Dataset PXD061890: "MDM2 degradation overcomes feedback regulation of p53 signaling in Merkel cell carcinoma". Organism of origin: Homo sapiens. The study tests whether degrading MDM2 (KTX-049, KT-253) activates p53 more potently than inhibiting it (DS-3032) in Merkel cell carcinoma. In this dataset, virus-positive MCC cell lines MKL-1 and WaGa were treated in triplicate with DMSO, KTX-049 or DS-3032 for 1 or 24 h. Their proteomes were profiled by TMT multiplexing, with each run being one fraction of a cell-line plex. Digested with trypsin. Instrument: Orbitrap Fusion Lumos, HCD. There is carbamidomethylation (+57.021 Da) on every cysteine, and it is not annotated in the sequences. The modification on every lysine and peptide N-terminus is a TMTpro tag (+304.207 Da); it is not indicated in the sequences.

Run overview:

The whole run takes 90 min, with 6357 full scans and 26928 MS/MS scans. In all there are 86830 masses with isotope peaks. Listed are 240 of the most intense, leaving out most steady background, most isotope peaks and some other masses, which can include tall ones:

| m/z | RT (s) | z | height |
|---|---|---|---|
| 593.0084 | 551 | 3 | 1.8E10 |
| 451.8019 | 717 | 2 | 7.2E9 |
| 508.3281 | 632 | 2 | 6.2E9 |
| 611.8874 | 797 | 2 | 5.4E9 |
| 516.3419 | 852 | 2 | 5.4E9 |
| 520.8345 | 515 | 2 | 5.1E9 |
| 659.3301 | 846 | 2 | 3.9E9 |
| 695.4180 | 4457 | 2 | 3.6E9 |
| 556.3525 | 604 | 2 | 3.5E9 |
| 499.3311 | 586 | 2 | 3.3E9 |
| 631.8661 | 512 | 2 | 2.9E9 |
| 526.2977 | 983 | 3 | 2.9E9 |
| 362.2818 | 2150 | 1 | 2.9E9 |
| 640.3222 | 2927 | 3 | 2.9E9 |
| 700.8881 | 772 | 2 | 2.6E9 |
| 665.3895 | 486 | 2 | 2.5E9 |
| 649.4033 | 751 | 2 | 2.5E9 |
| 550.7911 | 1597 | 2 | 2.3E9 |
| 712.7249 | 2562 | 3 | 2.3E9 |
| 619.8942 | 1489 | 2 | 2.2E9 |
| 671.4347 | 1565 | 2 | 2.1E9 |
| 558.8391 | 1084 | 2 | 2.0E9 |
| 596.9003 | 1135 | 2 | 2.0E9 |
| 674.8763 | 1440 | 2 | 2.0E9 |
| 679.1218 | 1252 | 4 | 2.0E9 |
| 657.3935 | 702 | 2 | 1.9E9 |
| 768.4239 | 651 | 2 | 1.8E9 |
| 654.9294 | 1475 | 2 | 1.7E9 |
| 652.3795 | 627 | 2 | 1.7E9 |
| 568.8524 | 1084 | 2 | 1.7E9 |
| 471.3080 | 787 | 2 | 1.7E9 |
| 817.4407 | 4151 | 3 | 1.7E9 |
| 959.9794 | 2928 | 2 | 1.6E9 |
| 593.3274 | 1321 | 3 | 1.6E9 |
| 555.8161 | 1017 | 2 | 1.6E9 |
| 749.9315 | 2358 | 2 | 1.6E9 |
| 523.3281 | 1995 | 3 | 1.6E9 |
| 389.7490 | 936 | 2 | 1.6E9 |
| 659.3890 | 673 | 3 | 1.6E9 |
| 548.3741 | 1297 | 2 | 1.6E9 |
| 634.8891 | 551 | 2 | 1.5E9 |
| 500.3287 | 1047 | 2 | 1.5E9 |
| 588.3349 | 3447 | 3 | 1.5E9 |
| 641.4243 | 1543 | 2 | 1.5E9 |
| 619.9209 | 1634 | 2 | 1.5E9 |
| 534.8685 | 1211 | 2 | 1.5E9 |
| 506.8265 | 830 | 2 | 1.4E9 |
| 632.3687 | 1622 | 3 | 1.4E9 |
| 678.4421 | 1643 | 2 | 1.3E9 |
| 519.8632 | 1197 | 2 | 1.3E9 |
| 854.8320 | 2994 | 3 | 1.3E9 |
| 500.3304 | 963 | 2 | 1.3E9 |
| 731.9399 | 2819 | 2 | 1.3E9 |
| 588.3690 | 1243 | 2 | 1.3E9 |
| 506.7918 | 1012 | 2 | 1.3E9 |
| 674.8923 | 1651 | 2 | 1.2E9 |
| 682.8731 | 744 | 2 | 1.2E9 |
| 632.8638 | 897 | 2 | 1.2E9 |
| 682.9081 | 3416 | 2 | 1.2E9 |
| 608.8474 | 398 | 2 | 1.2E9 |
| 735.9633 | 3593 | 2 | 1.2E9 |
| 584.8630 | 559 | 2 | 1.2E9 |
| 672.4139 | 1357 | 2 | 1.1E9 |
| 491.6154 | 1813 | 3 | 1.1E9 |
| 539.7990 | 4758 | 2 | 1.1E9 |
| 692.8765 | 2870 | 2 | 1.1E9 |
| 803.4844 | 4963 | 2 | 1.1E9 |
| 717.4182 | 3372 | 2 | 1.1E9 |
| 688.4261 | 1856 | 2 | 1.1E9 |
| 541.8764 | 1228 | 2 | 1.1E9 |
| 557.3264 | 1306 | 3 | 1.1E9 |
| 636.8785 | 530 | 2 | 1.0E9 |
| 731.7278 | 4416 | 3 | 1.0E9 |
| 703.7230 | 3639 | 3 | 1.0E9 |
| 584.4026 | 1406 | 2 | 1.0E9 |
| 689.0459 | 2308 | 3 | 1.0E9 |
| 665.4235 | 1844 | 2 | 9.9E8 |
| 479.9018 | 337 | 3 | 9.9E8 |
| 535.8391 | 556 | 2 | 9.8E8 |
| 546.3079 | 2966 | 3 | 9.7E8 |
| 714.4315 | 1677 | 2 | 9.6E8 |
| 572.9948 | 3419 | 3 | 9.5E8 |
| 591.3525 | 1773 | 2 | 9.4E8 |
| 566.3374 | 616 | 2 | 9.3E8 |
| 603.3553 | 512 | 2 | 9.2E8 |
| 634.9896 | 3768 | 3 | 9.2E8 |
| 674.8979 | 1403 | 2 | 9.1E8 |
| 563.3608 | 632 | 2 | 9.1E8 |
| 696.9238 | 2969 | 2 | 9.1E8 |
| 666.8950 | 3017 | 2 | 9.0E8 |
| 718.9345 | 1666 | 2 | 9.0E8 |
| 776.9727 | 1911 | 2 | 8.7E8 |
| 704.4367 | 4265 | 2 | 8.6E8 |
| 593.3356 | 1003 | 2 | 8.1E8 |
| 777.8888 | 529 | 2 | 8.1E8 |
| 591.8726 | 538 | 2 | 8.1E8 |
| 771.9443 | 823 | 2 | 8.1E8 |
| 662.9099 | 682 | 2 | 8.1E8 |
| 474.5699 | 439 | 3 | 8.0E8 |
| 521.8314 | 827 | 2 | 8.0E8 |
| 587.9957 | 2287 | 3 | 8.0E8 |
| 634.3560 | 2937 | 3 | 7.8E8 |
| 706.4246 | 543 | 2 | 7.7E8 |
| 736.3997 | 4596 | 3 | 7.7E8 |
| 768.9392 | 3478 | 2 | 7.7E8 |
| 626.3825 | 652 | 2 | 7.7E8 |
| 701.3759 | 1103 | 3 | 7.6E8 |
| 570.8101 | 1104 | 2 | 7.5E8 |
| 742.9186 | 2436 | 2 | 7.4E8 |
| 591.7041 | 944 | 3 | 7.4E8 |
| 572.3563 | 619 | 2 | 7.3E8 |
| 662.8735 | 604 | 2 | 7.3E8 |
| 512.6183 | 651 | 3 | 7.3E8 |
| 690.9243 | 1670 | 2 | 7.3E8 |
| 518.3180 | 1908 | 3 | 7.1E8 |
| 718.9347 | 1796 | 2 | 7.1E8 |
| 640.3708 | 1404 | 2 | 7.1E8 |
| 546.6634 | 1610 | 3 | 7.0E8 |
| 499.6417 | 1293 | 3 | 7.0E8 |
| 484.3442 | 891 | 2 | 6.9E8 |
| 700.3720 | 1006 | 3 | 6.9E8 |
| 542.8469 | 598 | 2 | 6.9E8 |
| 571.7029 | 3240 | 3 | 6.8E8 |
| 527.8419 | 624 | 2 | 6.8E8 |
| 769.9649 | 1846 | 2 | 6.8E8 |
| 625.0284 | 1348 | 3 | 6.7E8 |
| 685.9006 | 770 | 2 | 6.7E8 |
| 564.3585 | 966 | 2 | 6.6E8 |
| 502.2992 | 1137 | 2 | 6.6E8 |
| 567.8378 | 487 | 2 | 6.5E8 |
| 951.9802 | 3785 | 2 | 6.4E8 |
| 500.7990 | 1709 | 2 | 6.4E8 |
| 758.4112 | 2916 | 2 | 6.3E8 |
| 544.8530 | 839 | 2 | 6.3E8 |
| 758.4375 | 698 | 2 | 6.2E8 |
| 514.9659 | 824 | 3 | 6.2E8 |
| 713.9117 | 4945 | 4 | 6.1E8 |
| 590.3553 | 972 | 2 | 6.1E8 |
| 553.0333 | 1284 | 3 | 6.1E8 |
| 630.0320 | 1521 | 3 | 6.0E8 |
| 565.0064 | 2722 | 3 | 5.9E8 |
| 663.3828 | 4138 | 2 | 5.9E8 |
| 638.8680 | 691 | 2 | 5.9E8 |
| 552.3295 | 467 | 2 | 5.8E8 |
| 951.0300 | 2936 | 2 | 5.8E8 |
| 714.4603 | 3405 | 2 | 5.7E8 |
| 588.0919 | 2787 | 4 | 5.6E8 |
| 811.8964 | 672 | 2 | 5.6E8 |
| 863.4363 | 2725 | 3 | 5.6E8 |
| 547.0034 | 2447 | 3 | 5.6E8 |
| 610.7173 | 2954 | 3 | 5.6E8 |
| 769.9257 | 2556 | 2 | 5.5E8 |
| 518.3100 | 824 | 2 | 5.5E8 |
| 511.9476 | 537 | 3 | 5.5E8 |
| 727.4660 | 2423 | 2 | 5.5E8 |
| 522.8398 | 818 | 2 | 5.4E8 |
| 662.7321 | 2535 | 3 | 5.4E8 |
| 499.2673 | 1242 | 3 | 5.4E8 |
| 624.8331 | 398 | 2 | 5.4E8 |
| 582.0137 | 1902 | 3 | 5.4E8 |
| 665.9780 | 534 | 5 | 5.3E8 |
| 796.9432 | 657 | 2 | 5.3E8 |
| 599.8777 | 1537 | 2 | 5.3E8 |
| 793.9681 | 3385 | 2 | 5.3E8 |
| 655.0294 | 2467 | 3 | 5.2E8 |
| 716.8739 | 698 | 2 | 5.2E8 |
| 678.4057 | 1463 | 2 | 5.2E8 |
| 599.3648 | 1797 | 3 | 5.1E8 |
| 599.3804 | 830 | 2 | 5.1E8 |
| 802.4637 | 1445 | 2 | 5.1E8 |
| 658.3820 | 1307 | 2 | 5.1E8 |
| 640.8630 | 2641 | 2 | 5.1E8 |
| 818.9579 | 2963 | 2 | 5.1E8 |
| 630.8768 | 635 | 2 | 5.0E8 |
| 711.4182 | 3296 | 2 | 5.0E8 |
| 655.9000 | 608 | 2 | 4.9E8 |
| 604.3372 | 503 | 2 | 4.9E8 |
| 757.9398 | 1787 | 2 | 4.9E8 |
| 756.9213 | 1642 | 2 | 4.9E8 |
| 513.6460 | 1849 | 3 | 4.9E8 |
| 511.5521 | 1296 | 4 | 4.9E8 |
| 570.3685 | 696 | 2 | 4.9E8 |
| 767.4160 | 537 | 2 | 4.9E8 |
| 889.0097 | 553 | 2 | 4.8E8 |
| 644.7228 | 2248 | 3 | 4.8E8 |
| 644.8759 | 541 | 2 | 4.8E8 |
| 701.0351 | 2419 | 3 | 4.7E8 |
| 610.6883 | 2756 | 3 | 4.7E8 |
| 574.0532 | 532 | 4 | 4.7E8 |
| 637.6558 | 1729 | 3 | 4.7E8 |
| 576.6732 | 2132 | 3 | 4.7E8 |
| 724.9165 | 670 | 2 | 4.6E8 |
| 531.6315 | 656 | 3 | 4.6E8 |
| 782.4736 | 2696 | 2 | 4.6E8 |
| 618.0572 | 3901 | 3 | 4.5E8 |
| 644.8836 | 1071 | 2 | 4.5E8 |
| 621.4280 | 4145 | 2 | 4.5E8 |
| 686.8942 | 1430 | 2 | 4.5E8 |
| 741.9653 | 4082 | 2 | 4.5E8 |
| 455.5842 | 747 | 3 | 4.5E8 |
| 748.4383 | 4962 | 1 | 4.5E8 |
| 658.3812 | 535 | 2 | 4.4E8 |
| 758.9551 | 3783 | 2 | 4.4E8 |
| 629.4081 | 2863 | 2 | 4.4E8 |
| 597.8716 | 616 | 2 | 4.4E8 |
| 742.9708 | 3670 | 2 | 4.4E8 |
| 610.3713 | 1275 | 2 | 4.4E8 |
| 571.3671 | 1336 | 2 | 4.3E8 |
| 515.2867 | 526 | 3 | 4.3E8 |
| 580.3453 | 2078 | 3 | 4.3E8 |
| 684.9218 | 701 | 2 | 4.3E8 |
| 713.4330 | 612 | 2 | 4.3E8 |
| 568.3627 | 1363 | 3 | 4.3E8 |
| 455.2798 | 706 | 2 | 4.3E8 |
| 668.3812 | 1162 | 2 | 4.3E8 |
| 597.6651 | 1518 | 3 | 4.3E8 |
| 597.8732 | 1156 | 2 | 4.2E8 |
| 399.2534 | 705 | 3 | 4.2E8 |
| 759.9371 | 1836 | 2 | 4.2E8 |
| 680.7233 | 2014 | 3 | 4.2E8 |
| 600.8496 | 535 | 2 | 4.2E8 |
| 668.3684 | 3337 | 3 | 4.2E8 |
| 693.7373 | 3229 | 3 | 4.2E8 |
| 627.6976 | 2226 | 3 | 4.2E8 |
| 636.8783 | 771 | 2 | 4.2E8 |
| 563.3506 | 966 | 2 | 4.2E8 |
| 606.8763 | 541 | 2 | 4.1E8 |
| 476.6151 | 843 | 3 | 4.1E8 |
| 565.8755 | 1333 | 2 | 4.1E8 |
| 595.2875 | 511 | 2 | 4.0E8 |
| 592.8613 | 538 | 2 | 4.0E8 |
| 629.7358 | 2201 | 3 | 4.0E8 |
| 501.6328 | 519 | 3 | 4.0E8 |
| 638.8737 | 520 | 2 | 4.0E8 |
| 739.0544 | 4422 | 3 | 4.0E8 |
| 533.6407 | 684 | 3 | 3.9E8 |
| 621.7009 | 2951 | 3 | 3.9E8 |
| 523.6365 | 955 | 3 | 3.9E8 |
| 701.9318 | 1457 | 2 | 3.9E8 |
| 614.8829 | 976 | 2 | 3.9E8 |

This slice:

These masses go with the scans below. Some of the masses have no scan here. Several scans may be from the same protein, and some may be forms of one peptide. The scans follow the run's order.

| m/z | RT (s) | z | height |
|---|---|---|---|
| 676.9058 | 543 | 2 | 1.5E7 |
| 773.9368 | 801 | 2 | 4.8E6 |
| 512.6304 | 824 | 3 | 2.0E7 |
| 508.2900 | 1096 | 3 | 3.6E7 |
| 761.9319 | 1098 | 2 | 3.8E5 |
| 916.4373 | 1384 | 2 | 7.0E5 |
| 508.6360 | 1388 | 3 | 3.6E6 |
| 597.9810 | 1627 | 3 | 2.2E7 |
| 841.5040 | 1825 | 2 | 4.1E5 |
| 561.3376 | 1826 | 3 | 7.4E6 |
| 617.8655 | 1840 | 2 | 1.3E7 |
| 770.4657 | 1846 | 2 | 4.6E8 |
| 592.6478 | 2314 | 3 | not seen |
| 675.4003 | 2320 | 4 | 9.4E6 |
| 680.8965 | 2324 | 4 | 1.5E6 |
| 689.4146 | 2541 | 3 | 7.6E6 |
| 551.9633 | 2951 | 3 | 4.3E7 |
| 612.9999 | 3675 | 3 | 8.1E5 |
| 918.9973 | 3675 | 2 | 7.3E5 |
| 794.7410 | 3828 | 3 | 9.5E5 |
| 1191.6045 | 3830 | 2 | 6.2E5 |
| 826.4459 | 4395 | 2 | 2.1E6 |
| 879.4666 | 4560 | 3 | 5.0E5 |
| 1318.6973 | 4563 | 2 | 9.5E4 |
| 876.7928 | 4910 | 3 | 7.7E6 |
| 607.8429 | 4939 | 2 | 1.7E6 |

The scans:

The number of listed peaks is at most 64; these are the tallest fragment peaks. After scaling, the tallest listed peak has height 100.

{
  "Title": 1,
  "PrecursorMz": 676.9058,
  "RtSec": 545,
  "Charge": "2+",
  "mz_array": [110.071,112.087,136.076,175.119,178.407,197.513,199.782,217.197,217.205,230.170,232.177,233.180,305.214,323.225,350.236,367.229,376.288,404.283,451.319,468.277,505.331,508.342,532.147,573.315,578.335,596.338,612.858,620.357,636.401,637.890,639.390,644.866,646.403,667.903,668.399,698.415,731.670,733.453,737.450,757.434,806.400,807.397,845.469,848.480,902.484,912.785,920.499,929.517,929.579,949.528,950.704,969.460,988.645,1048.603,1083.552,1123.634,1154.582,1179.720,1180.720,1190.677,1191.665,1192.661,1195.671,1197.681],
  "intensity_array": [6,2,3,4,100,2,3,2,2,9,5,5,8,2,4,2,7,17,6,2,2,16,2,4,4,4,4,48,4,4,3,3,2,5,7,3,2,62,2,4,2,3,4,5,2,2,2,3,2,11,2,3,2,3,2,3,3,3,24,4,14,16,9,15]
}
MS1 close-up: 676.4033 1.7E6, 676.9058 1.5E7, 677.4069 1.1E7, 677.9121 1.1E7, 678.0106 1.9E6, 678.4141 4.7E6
Assignment: VTDPQGK
Chance of being right: 99%
Fragment annotation: y(4) = 733.453, b(3) = 620.357, b(1) = 404.283, y(2) = 508.342, y(6) = 949.528, intact tag = 305.214, a(1) = 376.288, precursor-H2O++ isotope = 668.399, y(1) = 451.319, y(5) = 848.480, precursor-H2O++ = 667.903, y(3) = 636.401, b(5) = 845.469, b(2) = 505.331, b(6) = 902.484, y(4)++ = 367.229

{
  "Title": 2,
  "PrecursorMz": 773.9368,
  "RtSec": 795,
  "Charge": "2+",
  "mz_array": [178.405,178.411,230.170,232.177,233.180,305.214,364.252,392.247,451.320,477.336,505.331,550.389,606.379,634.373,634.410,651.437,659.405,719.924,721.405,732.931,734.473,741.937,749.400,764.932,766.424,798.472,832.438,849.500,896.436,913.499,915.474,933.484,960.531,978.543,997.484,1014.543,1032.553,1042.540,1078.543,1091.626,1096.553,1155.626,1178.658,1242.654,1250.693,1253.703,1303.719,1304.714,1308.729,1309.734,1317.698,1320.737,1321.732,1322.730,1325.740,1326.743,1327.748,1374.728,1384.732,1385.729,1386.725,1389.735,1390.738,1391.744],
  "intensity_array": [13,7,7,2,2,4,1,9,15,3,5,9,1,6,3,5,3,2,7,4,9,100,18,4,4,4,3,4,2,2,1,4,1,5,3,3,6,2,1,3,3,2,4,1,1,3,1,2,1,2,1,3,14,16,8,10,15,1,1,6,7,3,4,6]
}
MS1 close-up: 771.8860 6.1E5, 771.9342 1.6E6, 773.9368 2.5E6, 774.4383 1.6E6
Assignment: SIEDM[Oxidation]TVK
Chance of being right: 99%
Fragment annotation: precursor-CH4SO++ = 741.937, b(4) = 749.400, y(1) = 451.320, y(2) = 550.389, y(4)-CH4SO = 734.473, b(1) = 392.247, a(4) = 721.405, b(3) = 634.373, b(7)-CH4SO = 1032.553, y(6)-CH4SO = 978.543, b(2) = 505.331, y(3) = 651.437, b(6)-CH4SO = 933.484, y(5)-CH4SO = 849.500, precursor-H2O++ = 764.932, y(4) = 798.472, intact tag = 305.214, b(7) = 1096.553, b(5)-CH4SO = 832.438, b(6) = 997.484, y(3)-NH3 = 634.410, a(2) = 477.336, y(7)-CH4SO = 1091.626, y(6) = 1042.540, y(5) = 913.499, b(5) = 896.436, y(7) = 1155.626, a(3) = 606.379, a(1) = 364.252, b(7)-H2O = 1078.543

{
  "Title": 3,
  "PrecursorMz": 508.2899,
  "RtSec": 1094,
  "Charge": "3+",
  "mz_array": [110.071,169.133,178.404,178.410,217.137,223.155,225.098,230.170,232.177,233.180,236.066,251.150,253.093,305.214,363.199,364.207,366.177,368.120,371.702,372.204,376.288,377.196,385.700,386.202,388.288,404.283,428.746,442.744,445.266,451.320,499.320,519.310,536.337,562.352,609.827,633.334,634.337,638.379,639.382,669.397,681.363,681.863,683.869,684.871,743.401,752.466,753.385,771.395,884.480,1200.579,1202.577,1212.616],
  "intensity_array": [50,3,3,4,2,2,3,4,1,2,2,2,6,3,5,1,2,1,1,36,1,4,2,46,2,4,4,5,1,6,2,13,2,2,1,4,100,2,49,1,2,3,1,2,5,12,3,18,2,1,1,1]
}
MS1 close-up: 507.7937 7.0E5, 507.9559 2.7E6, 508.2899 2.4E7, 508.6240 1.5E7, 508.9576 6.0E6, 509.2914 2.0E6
Assignment: VDDHLMGK
Chance of being right: 99%
Fragment annotation: b(3) = 634.337, Imm-H = 110.071, y(3) = 639.382, b(4)++ = 386.202, b(4) = 771.395, b(2) = 519.310, y(4) = 752.466, y(1) = 451.320, int. DH = 253.093, a(4) = 743.401, b(5)++ = 442.744, b(1) = 404.283, b(4)-H2O++ = 377.196, intact tag = 305.214, int. DH-CO = 225.098, b(4)-H2O = 753.385, int. DHL = 366.177, b(5) = 884.480, int. HL-CO = 223.155, int. HL = 251.150, a(1) = 376.288, y(5)++ = 445.266, int. DDH = 368.120

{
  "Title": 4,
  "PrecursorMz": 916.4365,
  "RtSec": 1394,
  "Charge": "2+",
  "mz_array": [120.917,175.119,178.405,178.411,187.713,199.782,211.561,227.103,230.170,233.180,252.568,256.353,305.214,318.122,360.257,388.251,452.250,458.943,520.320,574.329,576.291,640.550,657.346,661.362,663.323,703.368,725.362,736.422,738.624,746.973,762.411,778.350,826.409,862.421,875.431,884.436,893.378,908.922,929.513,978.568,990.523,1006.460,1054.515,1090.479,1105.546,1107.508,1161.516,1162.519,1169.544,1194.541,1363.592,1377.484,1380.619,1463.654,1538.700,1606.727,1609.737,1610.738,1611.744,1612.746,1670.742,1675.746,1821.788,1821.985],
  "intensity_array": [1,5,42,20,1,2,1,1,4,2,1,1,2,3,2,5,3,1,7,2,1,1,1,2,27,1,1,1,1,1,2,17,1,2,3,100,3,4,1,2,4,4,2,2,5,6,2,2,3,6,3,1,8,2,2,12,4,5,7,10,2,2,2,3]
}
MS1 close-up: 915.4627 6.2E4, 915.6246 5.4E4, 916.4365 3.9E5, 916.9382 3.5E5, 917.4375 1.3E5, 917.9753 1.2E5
Assignment: M[Oxidation]WSTIDDSQICR
Chance of being right: 99%
Fragment annotation: precursor-CH4SO++ = 884.436, y(5) = 663.323, y(6) = 778.350, y(11) = 1380.619, y(10) = 1194.541, y(9) = 1107.508, b(7)-CH4SO = 1105.546, y(1) = 175.119, y(8) = 1006.460, b(6)-CH4SO = 990.523, b(7) = 1169.544, y(2)-NH3 = 318.122, b(1) = 452.250, y(7) = 893.378, y(11)-NH3 = 1363.592, intact tag = 305.214, b(2)-CH4SO = 574.329, b(3)-CH4SO = 661.362, b(4)-CH4SO = 762.411, b(6) = 1054.515, y(9)-NH3 = 1090.479, b(3) = 725.362, b(4) = 826.409, y(4) = 576.291

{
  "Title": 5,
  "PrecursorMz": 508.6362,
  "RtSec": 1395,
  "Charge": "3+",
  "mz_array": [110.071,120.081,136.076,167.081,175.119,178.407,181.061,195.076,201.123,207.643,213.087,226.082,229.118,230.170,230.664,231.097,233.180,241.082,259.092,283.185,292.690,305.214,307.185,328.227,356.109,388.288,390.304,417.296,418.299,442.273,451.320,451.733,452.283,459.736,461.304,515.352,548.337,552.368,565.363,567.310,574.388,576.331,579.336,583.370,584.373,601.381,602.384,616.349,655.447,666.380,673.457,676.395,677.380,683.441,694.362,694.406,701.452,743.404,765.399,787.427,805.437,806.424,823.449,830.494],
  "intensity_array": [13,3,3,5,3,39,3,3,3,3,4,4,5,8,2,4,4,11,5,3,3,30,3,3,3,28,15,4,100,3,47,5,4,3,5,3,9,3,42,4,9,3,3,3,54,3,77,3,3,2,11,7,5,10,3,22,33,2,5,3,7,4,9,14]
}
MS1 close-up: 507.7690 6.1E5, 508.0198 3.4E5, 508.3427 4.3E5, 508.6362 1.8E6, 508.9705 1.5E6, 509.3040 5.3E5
Assignment: LPSVEENK
Chance of being right: 99%
Fragment annotation: b(1) = 418.299, b(3) = 602.384, b(3)-H2O = 584.373, y(1) = 451.320, y(2) = 565.363, b(4) = 701.452, intact tag = 305.214, y(3) = 694.406, a(1) = 390.304, b(5) = 830.494, int. EE-H2O = 241.082, a(4) = 673.457, b(4)-H2O = 683.441, y(4) = 823.449, y(2)-NH3 = 548.337, a(3) = 574.388, y(3)-H2O = 676.395, y(4)-H2O = 805.437, y(3)-NH3 = 677.380, int. VE = 229.118, int. EE = 259.092, int. EE-CO = 231.097, y(4)-NH3 = 806.424, b(2) = 515.352, int. VE-CO = 201.123, y(2)++ = 283.185

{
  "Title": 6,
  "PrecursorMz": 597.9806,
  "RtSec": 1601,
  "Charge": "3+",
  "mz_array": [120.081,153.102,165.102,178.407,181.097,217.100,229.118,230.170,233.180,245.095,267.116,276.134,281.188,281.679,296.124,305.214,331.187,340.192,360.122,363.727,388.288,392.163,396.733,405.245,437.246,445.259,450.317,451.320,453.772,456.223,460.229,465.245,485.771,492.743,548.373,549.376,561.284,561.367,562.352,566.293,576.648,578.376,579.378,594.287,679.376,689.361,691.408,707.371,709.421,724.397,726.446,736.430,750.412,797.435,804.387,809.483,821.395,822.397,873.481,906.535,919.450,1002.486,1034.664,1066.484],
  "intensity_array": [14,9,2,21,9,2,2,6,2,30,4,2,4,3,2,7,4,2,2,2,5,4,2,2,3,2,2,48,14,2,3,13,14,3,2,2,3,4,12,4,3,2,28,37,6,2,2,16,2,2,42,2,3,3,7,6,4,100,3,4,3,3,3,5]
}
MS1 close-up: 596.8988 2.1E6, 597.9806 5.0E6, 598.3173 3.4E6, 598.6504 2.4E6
Assignment: CEIDPM[Oxidation]FQK
Chance of being right: 99%
Fragment annotation: b(4) = 822.397, y(1) = 451.320, y(3) = 726.446, b(2) = 594.287, int. PM[Oxidation] = 245.095, y(2) = 579.378, b(3) = 707.371, Imm-F = 120.081, y(5)++ = 485.771, y(5)-CH4SO++ = 453.772, b(1) = 465.245, y(2)-NH3 = 562.352, b(4)-H2O = 804.387, intact tag = 305.214, a(3) = 679.376, y(4)-CH4SO = 809.483, b(6) = 1066.484, a(2) = 566.293, y(5)-CH4SO = 906.535, y(2)-H2O = 561.367, int. PM[Oxidation]F = 392.163, y(4) = 873.481, precursor-CH4SO+++ = 576.648, b(6)-CH4SO = 1002.486, y(2)-NH3++ = 281.679, b(5) = 919.450, y(4)++ = 437.246, y(4)-CH4SO++ = 405.245, int. FQ = 276.134, int. ID = 229.118, b(3)-H2O = 689.361, y(3)++ = 363.727, int. DPM[Oxidation] = 360.122, int. PM[Oxidation]-CO = 217.100, y(3)-NH3 = 709.421

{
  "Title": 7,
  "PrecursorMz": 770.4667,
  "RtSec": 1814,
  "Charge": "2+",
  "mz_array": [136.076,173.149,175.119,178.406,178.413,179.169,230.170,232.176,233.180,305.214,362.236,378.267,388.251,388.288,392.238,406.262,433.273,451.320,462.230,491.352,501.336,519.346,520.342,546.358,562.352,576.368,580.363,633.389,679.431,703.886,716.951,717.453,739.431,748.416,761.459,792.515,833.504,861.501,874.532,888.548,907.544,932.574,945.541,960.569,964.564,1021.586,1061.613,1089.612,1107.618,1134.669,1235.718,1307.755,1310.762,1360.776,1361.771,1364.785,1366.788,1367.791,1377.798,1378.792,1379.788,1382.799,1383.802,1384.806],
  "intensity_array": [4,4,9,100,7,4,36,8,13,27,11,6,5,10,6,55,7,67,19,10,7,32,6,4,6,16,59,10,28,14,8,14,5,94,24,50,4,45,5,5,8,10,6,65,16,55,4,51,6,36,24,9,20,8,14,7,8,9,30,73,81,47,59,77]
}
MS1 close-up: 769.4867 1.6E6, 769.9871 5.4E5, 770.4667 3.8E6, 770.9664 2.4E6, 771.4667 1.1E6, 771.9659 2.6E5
Assignment: TIGGDLVEK
Chance of being right: 99%
Fragment annotation: b(5) = 748.416, y(1) = 451.320, b(7) = 960.569, y(2) = 580.363, y(7) = 1021.586, b(1) = 406.262, b(8) = 1089.612, y(4) = 792.515, b(6) = 861.501, y(8) = 1134.669, b(2) = 519.346, y(3) = 679.431, intact tag = 305.214, precursor-H2O++ = 761.459, y(6) = 964.564, b(3) = 576.368, b(4) = 633.389, a(2) = 491.352, a(7) = 932.574, y(5) = 907.544, b(2)-H2O = 501.336, a(1) = 378.267, y(2)-H2O = 562.352, y(4)-NH3++ = 388.251, a(6) = 833.504, a(8) = 1061.613

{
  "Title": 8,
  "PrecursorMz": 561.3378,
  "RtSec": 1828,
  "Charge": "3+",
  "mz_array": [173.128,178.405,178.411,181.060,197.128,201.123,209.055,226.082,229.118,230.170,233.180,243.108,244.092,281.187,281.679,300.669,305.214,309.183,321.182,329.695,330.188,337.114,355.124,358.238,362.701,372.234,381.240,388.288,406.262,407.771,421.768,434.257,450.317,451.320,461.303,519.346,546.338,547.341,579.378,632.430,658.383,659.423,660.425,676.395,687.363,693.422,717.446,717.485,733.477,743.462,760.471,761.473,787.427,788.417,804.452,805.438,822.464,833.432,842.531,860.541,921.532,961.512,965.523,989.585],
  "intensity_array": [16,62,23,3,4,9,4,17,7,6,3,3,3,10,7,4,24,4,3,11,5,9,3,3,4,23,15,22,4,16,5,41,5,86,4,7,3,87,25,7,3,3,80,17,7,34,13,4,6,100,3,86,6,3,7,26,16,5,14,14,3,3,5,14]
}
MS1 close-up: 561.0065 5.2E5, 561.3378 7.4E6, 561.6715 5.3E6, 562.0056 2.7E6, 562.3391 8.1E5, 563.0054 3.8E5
Assignment: ELLTVENQK
Chance of being right: 99%
Fragment annotation: b(4)-H2O = 743.462, b(2) = 547.341, y(1) = 451.320, b(4) = 761.473, b(3) = 660.425, b(1) = 434.257, y(3) = 693.422, y(4)-NH3 = 805.438, y(2) = 579.378, intact tag = 305.214, int. EN-H2O = 226.082, y(3)-NH3 = 676.395, int. TV-CO = 173.128, y(4) = 822.464, b(6) = 989.585, b(5)-H2O = 842.531, b(5) = 860.541, int. TV = 201.123, y(2)-NH3++ = 281.679, y(4)-H2O = 804.452, int. VE = 229.118, a(3) = 632.430, a(2) = 519.346, a(4) = 733.477, a(1) = 406.262, int. NQ = 243.108, int. EN = 244.092, y(5) = 921.532

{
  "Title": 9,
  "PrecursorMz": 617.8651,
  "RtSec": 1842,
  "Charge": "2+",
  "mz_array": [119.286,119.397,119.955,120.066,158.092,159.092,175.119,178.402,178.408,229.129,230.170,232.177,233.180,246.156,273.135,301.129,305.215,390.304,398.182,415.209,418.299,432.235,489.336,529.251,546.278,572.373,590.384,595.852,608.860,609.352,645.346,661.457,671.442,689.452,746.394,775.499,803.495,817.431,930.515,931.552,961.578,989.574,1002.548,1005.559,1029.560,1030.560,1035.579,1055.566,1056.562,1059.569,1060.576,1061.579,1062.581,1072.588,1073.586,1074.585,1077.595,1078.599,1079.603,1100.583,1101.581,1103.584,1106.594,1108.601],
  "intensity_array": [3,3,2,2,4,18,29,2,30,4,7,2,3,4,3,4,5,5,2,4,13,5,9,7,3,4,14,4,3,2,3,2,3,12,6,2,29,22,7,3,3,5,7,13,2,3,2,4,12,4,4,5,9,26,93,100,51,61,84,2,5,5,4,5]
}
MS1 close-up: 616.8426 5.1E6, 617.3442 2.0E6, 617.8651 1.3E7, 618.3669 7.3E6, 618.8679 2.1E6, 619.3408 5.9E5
Assignment: LATVNWAR
Chance of being right: 99%
Fragment annotation: y(1) = 175.119, b(5) = 803.495, y(7) = 817.431, Imm-W = 159.092, b(3) = 590.384, b(1) = 418.299, b(4) = 689.452, b(2) = 489.336, y(4)-NH3 = 529.251, y(6) = 746.394, b(6) = 989.574, a(1) = 390.304, intact tag = 305.215, y(3) = 432.235, y(2)-NH3 = 229.129, y(3)-NH3 = 415.209, y(1)-NH3 = 158.092, b(3)-H2O = 572.373, y(2) = 246.156, y(5) = 645.346, precursor-H2O++ = 608.860, y(4) = 546.278, b(4)-H2O = 671.442, a(6) = 961.578, a(4) = 661.457, a(5) = 775.499, precursor-NH3++ = 609.352

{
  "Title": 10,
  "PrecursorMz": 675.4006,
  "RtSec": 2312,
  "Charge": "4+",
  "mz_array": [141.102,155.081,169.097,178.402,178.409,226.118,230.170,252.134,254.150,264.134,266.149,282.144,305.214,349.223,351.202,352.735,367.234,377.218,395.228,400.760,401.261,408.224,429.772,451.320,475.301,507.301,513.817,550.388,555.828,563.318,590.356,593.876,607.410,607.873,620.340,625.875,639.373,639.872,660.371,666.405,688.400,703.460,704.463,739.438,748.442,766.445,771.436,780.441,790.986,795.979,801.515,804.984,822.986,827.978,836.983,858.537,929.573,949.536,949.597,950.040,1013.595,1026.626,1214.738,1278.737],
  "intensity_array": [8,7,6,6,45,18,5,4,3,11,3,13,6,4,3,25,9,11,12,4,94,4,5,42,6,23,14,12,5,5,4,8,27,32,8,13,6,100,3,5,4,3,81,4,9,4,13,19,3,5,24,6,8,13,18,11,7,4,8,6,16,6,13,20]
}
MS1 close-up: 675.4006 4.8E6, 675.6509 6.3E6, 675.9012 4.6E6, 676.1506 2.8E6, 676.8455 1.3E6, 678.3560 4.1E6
Assignment: M[Oxidation]EKPPAPPSLPAGPPGVK
Chance of being right: 99%
Fragment annotation: b(6)++ = 639.872, y(5)++ = 401.261, y(4) = 704.463, y(1) = 451.320, y(3) = 607.410, y(4)++ = 352.735, y(5) = 801.515, b(3)++ = 507.301, b(6) = 1278.737, b(9)++ = 780.441, b(10)++ = 836.983, int. PAG = 226.118, b(3) = 1013.595, y(8)++ = 513.817, b(6)-CH4SO = 1214.738, b(9)-H2O++ = 771.436, b(10)-H2O++ = 827.978, int. PPS = 282.144, y(2) = 550.388, int. PPSL = 395.228, int. PPS-H2O = 264.134, y(6) = 858.537, b(3)-CH4SO = 949.597, int. PA-CO = 141.102, int. GP = 155.081, y(7) = 929.573, y(8) = 1026.626, intact tag = 305.214, b(13)++ isotope = 950.040, int. PA = 169.097, y(6)++ = 429.772, b(4)++ = 555.828, int. PAPPSL = 563.318, b(7)++ = 688.400, int. GPP = 252.134, b(13)++ = 949.536, int. PPA = 266.149, int. PGV = 254.150, int. PPGV = 351.202

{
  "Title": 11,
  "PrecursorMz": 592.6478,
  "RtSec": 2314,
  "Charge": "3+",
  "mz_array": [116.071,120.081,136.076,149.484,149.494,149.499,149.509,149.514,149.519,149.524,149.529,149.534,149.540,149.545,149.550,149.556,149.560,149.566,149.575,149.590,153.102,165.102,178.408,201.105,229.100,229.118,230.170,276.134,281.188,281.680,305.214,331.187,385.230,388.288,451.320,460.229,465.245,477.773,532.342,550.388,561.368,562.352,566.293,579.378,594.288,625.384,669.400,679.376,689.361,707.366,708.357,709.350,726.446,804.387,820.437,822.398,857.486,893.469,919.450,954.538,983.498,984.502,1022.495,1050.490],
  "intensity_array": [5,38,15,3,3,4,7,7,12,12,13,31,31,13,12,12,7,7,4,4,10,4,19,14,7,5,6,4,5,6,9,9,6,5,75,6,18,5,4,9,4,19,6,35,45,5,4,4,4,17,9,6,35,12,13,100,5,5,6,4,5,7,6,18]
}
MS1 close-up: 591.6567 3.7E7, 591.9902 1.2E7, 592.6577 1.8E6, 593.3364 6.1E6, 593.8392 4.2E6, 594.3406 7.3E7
Compared with scan 6, the neutral mass is about 16.00 Da lighter. Shared peaks include scan 6's b(1), b(2), b(3), b(4), b(5), y(1), y(2) and y(3). Moved by the same mass, divided by the ion's charge: scan 6's b(6) to 1050.490, y(4) to 857.486, y(5)++ to 477.773.
Assignment: CEIDPMFQK
Chance of being right: 99%
Fragment annotation: b(4) = 822.398, y(1) = 451.320, b(2) = 594.288, Imm-F = 120.081, y(3) = 726.446, y(2) = 579.378, y(2)-NH3 = 562.352, b(1) = 465.245, b(6) = 1050.490, b(3) = 707.366, int. PM-CO = 201.105, b(4)-H2O = 804.387, intact tag = 305.214, int. PM = 229.100, a(2) = 566.293, y(2)-NH3++ = 281.680, b(5) = 919.450, a(6) = 1022.495, y(4) = 857.486, y(5)++ = 477.773, int. ID = 229.118, y(2)-H2O = 561.368, a(3) = 679.376, y(5) = 954.538, int. FQ = 276.134, b(3)-H2O = 689.361

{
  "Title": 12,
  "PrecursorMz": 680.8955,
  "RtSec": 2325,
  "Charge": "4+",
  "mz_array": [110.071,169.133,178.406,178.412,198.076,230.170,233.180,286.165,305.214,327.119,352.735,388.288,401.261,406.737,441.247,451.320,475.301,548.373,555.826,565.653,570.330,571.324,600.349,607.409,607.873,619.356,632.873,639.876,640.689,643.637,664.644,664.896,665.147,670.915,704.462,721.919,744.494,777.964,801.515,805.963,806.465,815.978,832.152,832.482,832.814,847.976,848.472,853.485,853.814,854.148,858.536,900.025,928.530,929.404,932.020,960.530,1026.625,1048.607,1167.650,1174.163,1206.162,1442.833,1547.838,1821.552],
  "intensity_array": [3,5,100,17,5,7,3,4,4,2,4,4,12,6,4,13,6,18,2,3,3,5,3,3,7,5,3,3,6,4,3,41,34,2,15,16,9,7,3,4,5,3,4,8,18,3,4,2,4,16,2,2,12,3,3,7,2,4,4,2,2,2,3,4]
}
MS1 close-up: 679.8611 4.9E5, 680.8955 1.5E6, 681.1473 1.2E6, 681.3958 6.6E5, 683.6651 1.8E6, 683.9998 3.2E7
Assignment: no peptide assigned

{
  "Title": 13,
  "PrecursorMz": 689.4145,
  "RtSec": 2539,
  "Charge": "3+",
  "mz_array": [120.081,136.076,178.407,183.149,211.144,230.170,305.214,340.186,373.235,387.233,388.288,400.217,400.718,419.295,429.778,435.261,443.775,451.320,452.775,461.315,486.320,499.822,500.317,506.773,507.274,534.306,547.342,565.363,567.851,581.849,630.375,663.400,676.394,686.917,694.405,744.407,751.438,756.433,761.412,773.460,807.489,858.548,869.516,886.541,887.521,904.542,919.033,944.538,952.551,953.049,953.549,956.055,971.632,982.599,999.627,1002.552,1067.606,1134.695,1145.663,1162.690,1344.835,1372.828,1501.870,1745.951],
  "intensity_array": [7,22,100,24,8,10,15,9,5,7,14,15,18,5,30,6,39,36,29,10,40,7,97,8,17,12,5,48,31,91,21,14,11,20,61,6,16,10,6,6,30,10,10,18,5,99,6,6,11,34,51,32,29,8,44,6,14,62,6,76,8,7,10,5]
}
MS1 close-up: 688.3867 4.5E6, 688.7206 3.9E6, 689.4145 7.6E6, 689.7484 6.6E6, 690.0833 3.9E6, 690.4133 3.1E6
Assignment: RPSQLLYPLENK
Chance of being right: 99%
Fragment annotation: y(5) = 904.542, b(6)++ = 500.317, b(7)++ = 581.849, b(7) = 1162.690, a(7) = 1134.695, y(3) = 694.405, y(2) = 565.363, b(6) = 999.627, b(5)++ = 443.775, y(1) = 451.320, y(4) = 807.489, a(6) = 971.632, y(5)++ = 452.775, int. PL-CO = 183.149, Imm-Y = 136.076, b(8)++ = 630.375, b(9)++ = 686.917, b(5) = 886.541, b(10)++ = 751.438, intact tag = 305.214, y(6) = 1067.606, y(6)++ = 534.306, y(3)-H2O = 676.394, b(1) = 461.315, b(4)-NH3 = 756.433, b(10) = 1501.870, b(5)-NH3 = 869.516, a(5) = 858.548, int. PLE = 340.186, b(6)-NH3 = 982.599, int. PL = 211.144, a(9) = 1344.835, b(4)++ = 387.233, b(9) = 1372.828, b(5)-NH3++ = 435.261, b(4) = 773.460, b(7)-NH3 = 1145.663, y(5)-NH3 = 887.521

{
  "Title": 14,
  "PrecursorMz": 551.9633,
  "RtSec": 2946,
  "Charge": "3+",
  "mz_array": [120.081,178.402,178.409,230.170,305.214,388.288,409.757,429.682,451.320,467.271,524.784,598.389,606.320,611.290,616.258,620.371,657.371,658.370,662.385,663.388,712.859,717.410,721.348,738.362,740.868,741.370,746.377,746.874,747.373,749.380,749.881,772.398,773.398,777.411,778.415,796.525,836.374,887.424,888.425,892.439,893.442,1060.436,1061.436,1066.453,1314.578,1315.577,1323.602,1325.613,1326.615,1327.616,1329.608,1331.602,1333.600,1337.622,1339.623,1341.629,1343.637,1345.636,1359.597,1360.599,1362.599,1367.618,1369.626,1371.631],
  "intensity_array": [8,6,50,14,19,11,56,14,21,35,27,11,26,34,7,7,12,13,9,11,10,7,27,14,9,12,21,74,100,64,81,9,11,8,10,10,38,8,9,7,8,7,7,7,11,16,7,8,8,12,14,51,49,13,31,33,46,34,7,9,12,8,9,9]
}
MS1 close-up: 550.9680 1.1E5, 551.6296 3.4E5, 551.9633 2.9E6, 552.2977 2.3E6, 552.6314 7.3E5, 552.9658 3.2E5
Assignment: WDDDVVFK plus a sodium ion in place of a proton (+21.982 Da), site not determined
Chance of being right: 40%
Fragment annotation: y(5)++ = 467.271, y(6)++ = 524.784, b(3) = 721.348, b(2) = 606.320, y(1) = 451.320, intact tag = 305.214, y(2) = 598.389, y(4) = 796.525, Imm-F = 120.081

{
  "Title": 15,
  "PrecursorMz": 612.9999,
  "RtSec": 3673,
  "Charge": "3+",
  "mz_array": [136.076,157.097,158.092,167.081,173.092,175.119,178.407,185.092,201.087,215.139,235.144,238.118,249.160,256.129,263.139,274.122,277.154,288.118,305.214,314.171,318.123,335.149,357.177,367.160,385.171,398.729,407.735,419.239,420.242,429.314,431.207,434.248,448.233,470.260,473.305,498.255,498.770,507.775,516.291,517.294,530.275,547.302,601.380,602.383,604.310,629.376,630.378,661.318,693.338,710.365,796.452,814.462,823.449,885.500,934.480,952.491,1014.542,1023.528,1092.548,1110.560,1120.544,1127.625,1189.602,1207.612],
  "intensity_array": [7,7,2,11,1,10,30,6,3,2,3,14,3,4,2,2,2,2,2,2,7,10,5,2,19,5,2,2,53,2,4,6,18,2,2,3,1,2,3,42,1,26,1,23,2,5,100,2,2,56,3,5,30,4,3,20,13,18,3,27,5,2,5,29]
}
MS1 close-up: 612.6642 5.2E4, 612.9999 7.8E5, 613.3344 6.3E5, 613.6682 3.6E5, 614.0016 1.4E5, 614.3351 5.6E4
Assignment: DPLPSAELYVLCR
Chance of being right: 99%
Fragment annotation: b(3) = 630.378, y(5) = 710.365, b(1) = 420.242, b(2) = 517.294, y(6) = 823.449, y(10) = 1207.612, y(9) = 1110.560, y(4) = 547.302, a(3) = 602.383, y(7) = 952.491, int. PSAE = 385.171, y(8) = 1023.528, y(3) = 448.233, int. PSA-H2O = 238.118, b(7) = 1014.542, int. PS-H2O = 167.081, y(1) = 175.119, y(2) = 335.149, int. PS-CO = 157.097, Imm-Y = 136.076, y(2)-NH3 = 318.123, int. PS = 185.092, y(10)-H2O = 1189.602, b(5) = 814.462, int. PSA = 256.129, y(3)-NH3 = 431.207, b(6) = 885.500, b(5)-H2O = 796.452, y(9)-H2O = 1092.548, int. YV-CO = 235.144, int. LY-CO = 249.160, int. PSAEL = 498.255, y(7)-H2O = 934.480, int. AE = 201.087, b(8) = 1127.625, y(10)++ = 604.310, intact tag = 305.214, y(5)-NH3 = 693.338, int. LC = 274.122, int. SAE = 288.118, int. YV = 263.139, int. AEL = 314.171, int. PSAELY = 661.318, int. LY = 277.154, y(1)-NH3 = 158.092, int. AE-CO = 173.092, y(4)-NH3 = 530.275

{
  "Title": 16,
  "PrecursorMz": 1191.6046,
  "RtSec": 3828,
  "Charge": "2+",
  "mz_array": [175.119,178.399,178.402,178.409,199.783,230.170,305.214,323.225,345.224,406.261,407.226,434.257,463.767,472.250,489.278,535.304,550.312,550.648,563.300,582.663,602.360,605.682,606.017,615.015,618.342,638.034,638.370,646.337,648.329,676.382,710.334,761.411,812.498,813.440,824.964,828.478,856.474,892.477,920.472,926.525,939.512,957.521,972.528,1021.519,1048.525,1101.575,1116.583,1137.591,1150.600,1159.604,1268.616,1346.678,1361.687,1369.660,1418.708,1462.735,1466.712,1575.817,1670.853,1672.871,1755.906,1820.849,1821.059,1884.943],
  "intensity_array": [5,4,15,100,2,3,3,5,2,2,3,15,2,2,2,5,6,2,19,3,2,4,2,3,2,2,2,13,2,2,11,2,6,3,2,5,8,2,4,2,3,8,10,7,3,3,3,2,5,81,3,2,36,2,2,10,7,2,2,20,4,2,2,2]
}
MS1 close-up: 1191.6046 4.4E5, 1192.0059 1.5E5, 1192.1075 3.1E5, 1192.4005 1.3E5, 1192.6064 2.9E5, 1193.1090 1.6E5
Assignment: EEM[Oxidation]PITPYECPLLNSLR
Chance of being right: 99%
Fragment annotation: precursor-CH4SO++ = 1159.604, y(11) = 1361.687, y(14) = 1672.871, b(2) = 563.300, b(1) = 434.257, b(3)-CH4SO = 646.337, b(3) = 710.334, y(12) = 1462.735, y(8) = 972.528, b(6)-CH4SO = 957.521, b(5)-CH4SO = 856.474, b(6) = 1021.519, y(7) = 812.498, y(1) = 175.119, a(2) = 535.304, y(15)-CH4SO = 1755.906, b(5) = 920.472, intact tag = 305.214, y(9) = 1101.575, y(4) = 489.278, a(1) = 406.261, y(16)-CH4SO = 1884.943, y(13) = 1575.817, y(5) = 602.360, b(9)-CH4SO = 1346.678, a(5) = 892.477, y(4)-NH3 = 472.250

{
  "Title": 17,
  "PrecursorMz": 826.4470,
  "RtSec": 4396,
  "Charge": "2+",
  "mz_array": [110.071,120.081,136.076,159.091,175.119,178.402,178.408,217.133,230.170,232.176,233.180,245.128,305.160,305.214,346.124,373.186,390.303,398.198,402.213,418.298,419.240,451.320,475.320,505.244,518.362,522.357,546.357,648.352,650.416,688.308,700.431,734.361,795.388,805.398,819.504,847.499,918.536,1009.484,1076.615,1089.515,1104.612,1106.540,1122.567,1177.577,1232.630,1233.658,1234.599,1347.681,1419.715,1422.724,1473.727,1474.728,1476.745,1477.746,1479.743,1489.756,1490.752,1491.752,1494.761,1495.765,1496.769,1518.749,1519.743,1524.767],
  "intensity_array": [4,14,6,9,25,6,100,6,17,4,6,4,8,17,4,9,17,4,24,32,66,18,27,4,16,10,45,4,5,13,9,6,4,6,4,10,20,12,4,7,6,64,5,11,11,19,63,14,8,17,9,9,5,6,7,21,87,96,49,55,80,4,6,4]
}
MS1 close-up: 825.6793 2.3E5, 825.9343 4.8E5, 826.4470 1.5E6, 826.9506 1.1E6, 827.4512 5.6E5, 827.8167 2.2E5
Assignment: LGAPGFAWEPFR
Chance of being right: 99%
Fragment annotation: y(3) = 419.240, y(9) = 1106.540, y(11) = 1234.599, b(3) = 546.357, b(1) = 418.298, b(2) = 475.320, y(1) = 175.119, y(3)-NH3 = 402.213, b(7) = 918.536, b(9) = 1233.658, a(1) = 390.303, intact tag = 305.214, a(3) = 518.362, Imm-F = 120.081, int. PGFAWE = 688.308, y(8) = 1009.484, y(10) = 1177.577, b(6) = 847.499, int. APGF = 373.186, Imm-W = 159.091, b(5) = 700.431, y(2)-NH3 = 305.160, y(9)-NH3 = 1089.515, y(5) = 734.361, b(8) = 1104.612, y(6) = 805.398, int. PF-CO = 217.133, int. PF = 245.128, a(8) = 1076.615, a(6) = 819.504, y(8)++ = 505.244

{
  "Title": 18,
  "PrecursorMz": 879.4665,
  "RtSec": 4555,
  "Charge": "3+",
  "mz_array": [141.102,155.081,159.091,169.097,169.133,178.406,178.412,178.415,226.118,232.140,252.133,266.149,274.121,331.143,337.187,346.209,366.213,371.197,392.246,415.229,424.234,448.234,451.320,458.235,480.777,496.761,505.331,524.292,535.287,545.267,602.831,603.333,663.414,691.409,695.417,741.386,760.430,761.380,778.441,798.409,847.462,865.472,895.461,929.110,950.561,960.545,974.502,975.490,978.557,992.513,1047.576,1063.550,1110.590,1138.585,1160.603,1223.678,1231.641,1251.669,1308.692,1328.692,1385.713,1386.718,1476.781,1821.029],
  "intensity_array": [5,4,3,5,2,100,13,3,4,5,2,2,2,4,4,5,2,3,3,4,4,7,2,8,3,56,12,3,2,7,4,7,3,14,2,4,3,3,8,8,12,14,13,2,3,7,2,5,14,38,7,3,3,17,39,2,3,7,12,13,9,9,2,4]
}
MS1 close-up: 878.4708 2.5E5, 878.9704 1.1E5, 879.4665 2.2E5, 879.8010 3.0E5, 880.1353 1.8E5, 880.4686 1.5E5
Assignment: SLWSSLCLGPAPAPPGPVSPEGR
Chance of being right: 99%
Fragment annotation: y(10)++ = 496.761, y(12) = 1160.603, y(10) = 992.513, b(7) = 1138.585, b(6) = 978.557, b(3) = 691.409, b(5) = 865.472, y(9) = 895.461, y(14) = 1328.692, b(2) = 505.331, b(5)-H2O = 847.462, b(9) = 1308.692, y(15) isotope = 1386.718, y(15) = 1385.713, y(4) = 458.235, b(4) = 778.441, y(8) = 798.409, y(5) = 545.267, y(9)++ = 448.234, b(6)-H2O = 960.545, b(8) = 1251.669, y(10)-NH3 = 975.490, int. PA-CO = 141.102, y(2) = 232.140, int. PA = 169.097, int. GP = 155.081, int. PAPA = 337.187, y(7) = 741.386, int. GPA = 226.118, int. CLG = 331.143, y(11) = 1063.550, b(4)-H2O = 760.430, b(1) = 392.246, a(3) = 663.414, y(7)++ = 371.197, a(7) = 1110.590, Imm-W = 159.091, y(13) = 1231.641, a(6) = 950.561, int. LC = 274.121, int. PPGPVS = 535.287, y(10)-H2O = 974.502, a(8) = 1223.678, int. PPG = 252.133, b(11) = 1476.781, int. PAP = 266.149

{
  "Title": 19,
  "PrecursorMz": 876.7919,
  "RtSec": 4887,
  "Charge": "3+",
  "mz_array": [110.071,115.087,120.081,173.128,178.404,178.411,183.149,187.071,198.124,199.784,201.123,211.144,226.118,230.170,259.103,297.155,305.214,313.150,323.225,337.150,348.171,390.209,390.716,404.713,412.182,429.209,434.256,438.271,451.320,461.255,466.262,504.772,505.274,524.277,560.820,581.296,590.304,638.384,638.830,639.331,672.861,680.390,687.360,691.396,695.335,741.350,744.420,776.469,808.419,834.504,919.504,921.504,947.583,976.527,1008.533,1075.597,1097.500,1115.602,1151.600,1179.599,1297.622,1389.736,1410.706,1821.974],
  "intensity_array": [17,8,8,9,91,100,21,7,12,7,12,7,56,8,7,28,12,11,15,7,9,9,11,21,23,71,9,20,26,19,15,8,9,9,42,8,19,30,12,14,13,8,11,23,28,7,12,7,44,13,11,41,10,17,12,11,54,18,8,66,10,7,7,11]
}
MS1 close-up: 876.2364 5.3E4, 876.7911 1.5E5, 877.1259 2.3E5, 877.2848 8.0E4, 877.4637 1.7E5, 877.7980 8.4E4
Assignment: M[Oxidation]ENILSGNPLLNLTGPSQPQAN
Chance of being right: 90%
Fragment annotation: y(4) = 429.209, b(8) = 1179.599, b(4) = 808.419, b(5) = 921.504, b(3) = 695.335, int. PQA = 297.155, y(4)-NH3 = 412.182, int. NPLL = 438.271, b(8)-CH4SO = 1115.602, b(4)-CH4SO = 744.420, intact tag = 305.214, b(6) = 1008.533, int. PSQ = 313.150, b(2) = 581.296, a(8) = 1151.600, y(7) = 741.350, int. SGN = 259.103, b(10) = 1389.736, y(2)-NH3 = 187.071

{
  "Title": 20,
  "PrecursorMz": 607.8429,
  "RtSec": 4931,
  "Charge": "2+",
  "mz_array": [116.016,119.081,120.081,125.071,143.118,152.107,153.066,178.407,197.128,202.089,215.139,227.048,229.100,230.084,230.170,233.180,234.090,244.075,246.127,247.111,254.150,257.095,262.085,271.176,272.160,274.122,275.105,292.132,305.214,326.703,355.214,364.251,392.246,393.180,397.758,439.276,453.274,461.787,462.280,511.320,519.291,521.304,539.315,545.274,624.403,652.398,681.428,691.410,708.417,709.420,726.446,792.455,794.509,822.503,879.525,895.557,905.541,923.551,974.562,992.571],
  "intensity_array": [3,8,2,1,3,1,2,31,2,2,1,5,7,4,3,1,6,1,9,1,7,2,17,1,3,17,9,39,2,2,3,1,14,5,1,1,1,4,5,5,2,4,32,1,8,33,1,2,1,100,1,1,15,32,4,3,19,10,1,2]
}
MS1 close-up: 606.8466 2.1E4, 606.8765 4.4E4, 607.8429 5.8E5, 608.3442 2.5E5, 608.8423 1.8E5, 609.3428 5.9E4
Assignment: SFLGLTCL
Chance of being right: 99%
Fragment annotation: b(4) = 709.420, y(2) = 292.132, b(3) = 652.398, b(5) = 822.503, b(2) = 539.315, b(6)-H2O = 905.541, y(2)-H2O = 274.122, int. TC = 262.085, a(5) = 794.509, b(1) = 392.246, b(6) = 923.551, a(3) = 624.403, int. GLT-H2O = 254.150, int. TC-CO = 234.090, a(2) = 511.320, y(3) = 393.180, b(2)-H2O = 521.304, int. GLT = 272.160, a(6) = 895.557, intact tag = 305.214, b(4)-H2O = 691.410, int. LT-H2O = 197.128, Imm-F = 120.081, int. TC-H2O = 244.075, int. LT = 215.139, y(5)-H2O = 545.274, a(1) = 364.251, a(4) = 681.428

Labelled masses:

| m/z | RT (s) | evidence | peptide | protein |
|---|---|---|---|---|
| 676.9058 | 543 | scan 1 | VTDPQGK | ERCC3 |
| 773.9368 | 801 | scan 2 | SIEDM[Oxidation]TVK | CLIP1 |
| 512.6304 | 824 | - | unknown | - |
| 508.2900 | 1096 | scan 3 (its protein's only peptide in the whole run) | VDDHLMGK | LUC7L3 (rests on one peptide) |
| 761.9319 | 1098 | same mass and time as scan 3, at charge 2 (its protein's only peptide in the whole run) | VDDHLMGK | LUC7L3 (rests on one peptide) |
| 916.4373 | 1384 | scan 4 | M[Oxidation]WSTIDDSQICR | ERCC3 |
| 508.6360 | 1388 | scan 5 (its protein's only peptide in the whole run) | LPSVEENK | NCOA6 (rests on one peptide) |
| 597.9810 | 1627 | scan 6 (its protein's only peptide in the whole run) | CEIDPM[Oxidation]FQK | NCAPH (rests on one peptide) |
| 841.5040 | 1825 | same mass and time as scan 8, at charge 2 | ELLTVENQK | CLIP1 |
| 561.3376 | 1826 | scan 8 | ELLTVENQK | CLIP1 |
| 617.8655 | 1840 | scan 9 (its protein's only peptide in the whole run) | LATVNWAR | ZFPL1 (rests on one peptide) |
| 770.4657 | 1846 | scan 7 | TIGGDLVEK | FARS2 |
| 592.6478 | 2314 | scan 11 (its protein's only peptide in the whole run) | CEIDPMFQK | NCAPH (rests on one peptide) |
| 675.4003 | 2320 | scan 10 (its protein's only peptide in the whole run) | M[Oxidation]EKPPAPPSLPAGPPGVK | SF3A2 (rests on one peptide) |
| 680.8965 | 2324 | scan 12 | unknown | - |
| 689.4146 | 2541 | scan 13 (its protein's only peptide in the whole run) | RPSQLLYPLENK | ZCCHC4 (rests on one peptide) |
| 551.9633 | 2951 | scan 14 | WDDDVVFK and a sodium ion in place of a proton (+21.982 Da), position not fixed by the fragments (only a guess) | CWC15, if the peptide is right |
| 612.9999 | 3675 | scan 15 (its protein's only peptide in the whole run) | DPLPSAELYVLCR | ASMTL (rests on one peptide) |
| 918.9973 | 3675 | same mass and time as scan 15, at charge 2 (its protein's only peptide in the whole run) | DPLPSAELYVLCR | ASMTL (rests on one peptide) |
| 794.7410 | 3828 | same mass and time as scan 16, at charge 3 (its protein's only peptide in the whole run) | EEM[Oxidation]PITPYECPLLNSLR | KCTD7 (rests on one peptide) |
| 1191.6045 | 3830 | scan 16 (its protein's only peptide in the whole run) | EEM[Oxidation]PITPYECPLLNSLR | KCTD7 (rests on one peptide) |
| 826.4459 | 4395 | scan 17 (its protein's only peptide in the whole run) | LGAPGFAWEPFR | FBRSL1 (rests on one peptide) |
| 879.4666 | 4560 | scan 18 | SLWSSLCLGPAPAPPGPVSPEGR | ADPGK |
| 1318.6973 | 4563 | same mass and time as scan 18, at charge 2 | SLWSSLCLGPAPAPPGPVSPEGR | ADPGK |
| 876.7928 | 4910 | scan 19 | M[Oxidation]ENILSGNPLLNLTGPSQPQAN | CWC15 |
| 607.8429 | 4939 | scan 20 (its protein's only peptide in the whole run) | SFLGLTCL | EXOSC10 (rests on one peptide) |

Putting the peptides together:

- Scans 1 and 4: 2 peptides of General transcription and DNA repair factor IIH helicase/translocase subunit XPB (ERCC3, P19447). These scans cover residues 235-241 and 380-391 of its 782 residues.
- Scans 2 and 8: 2 peptides of CAP-Gly domain-containing linker protein 1 (CLIP1, P30622). These scans cover residues 978-985 and 1142-1150 of its 1438 residues.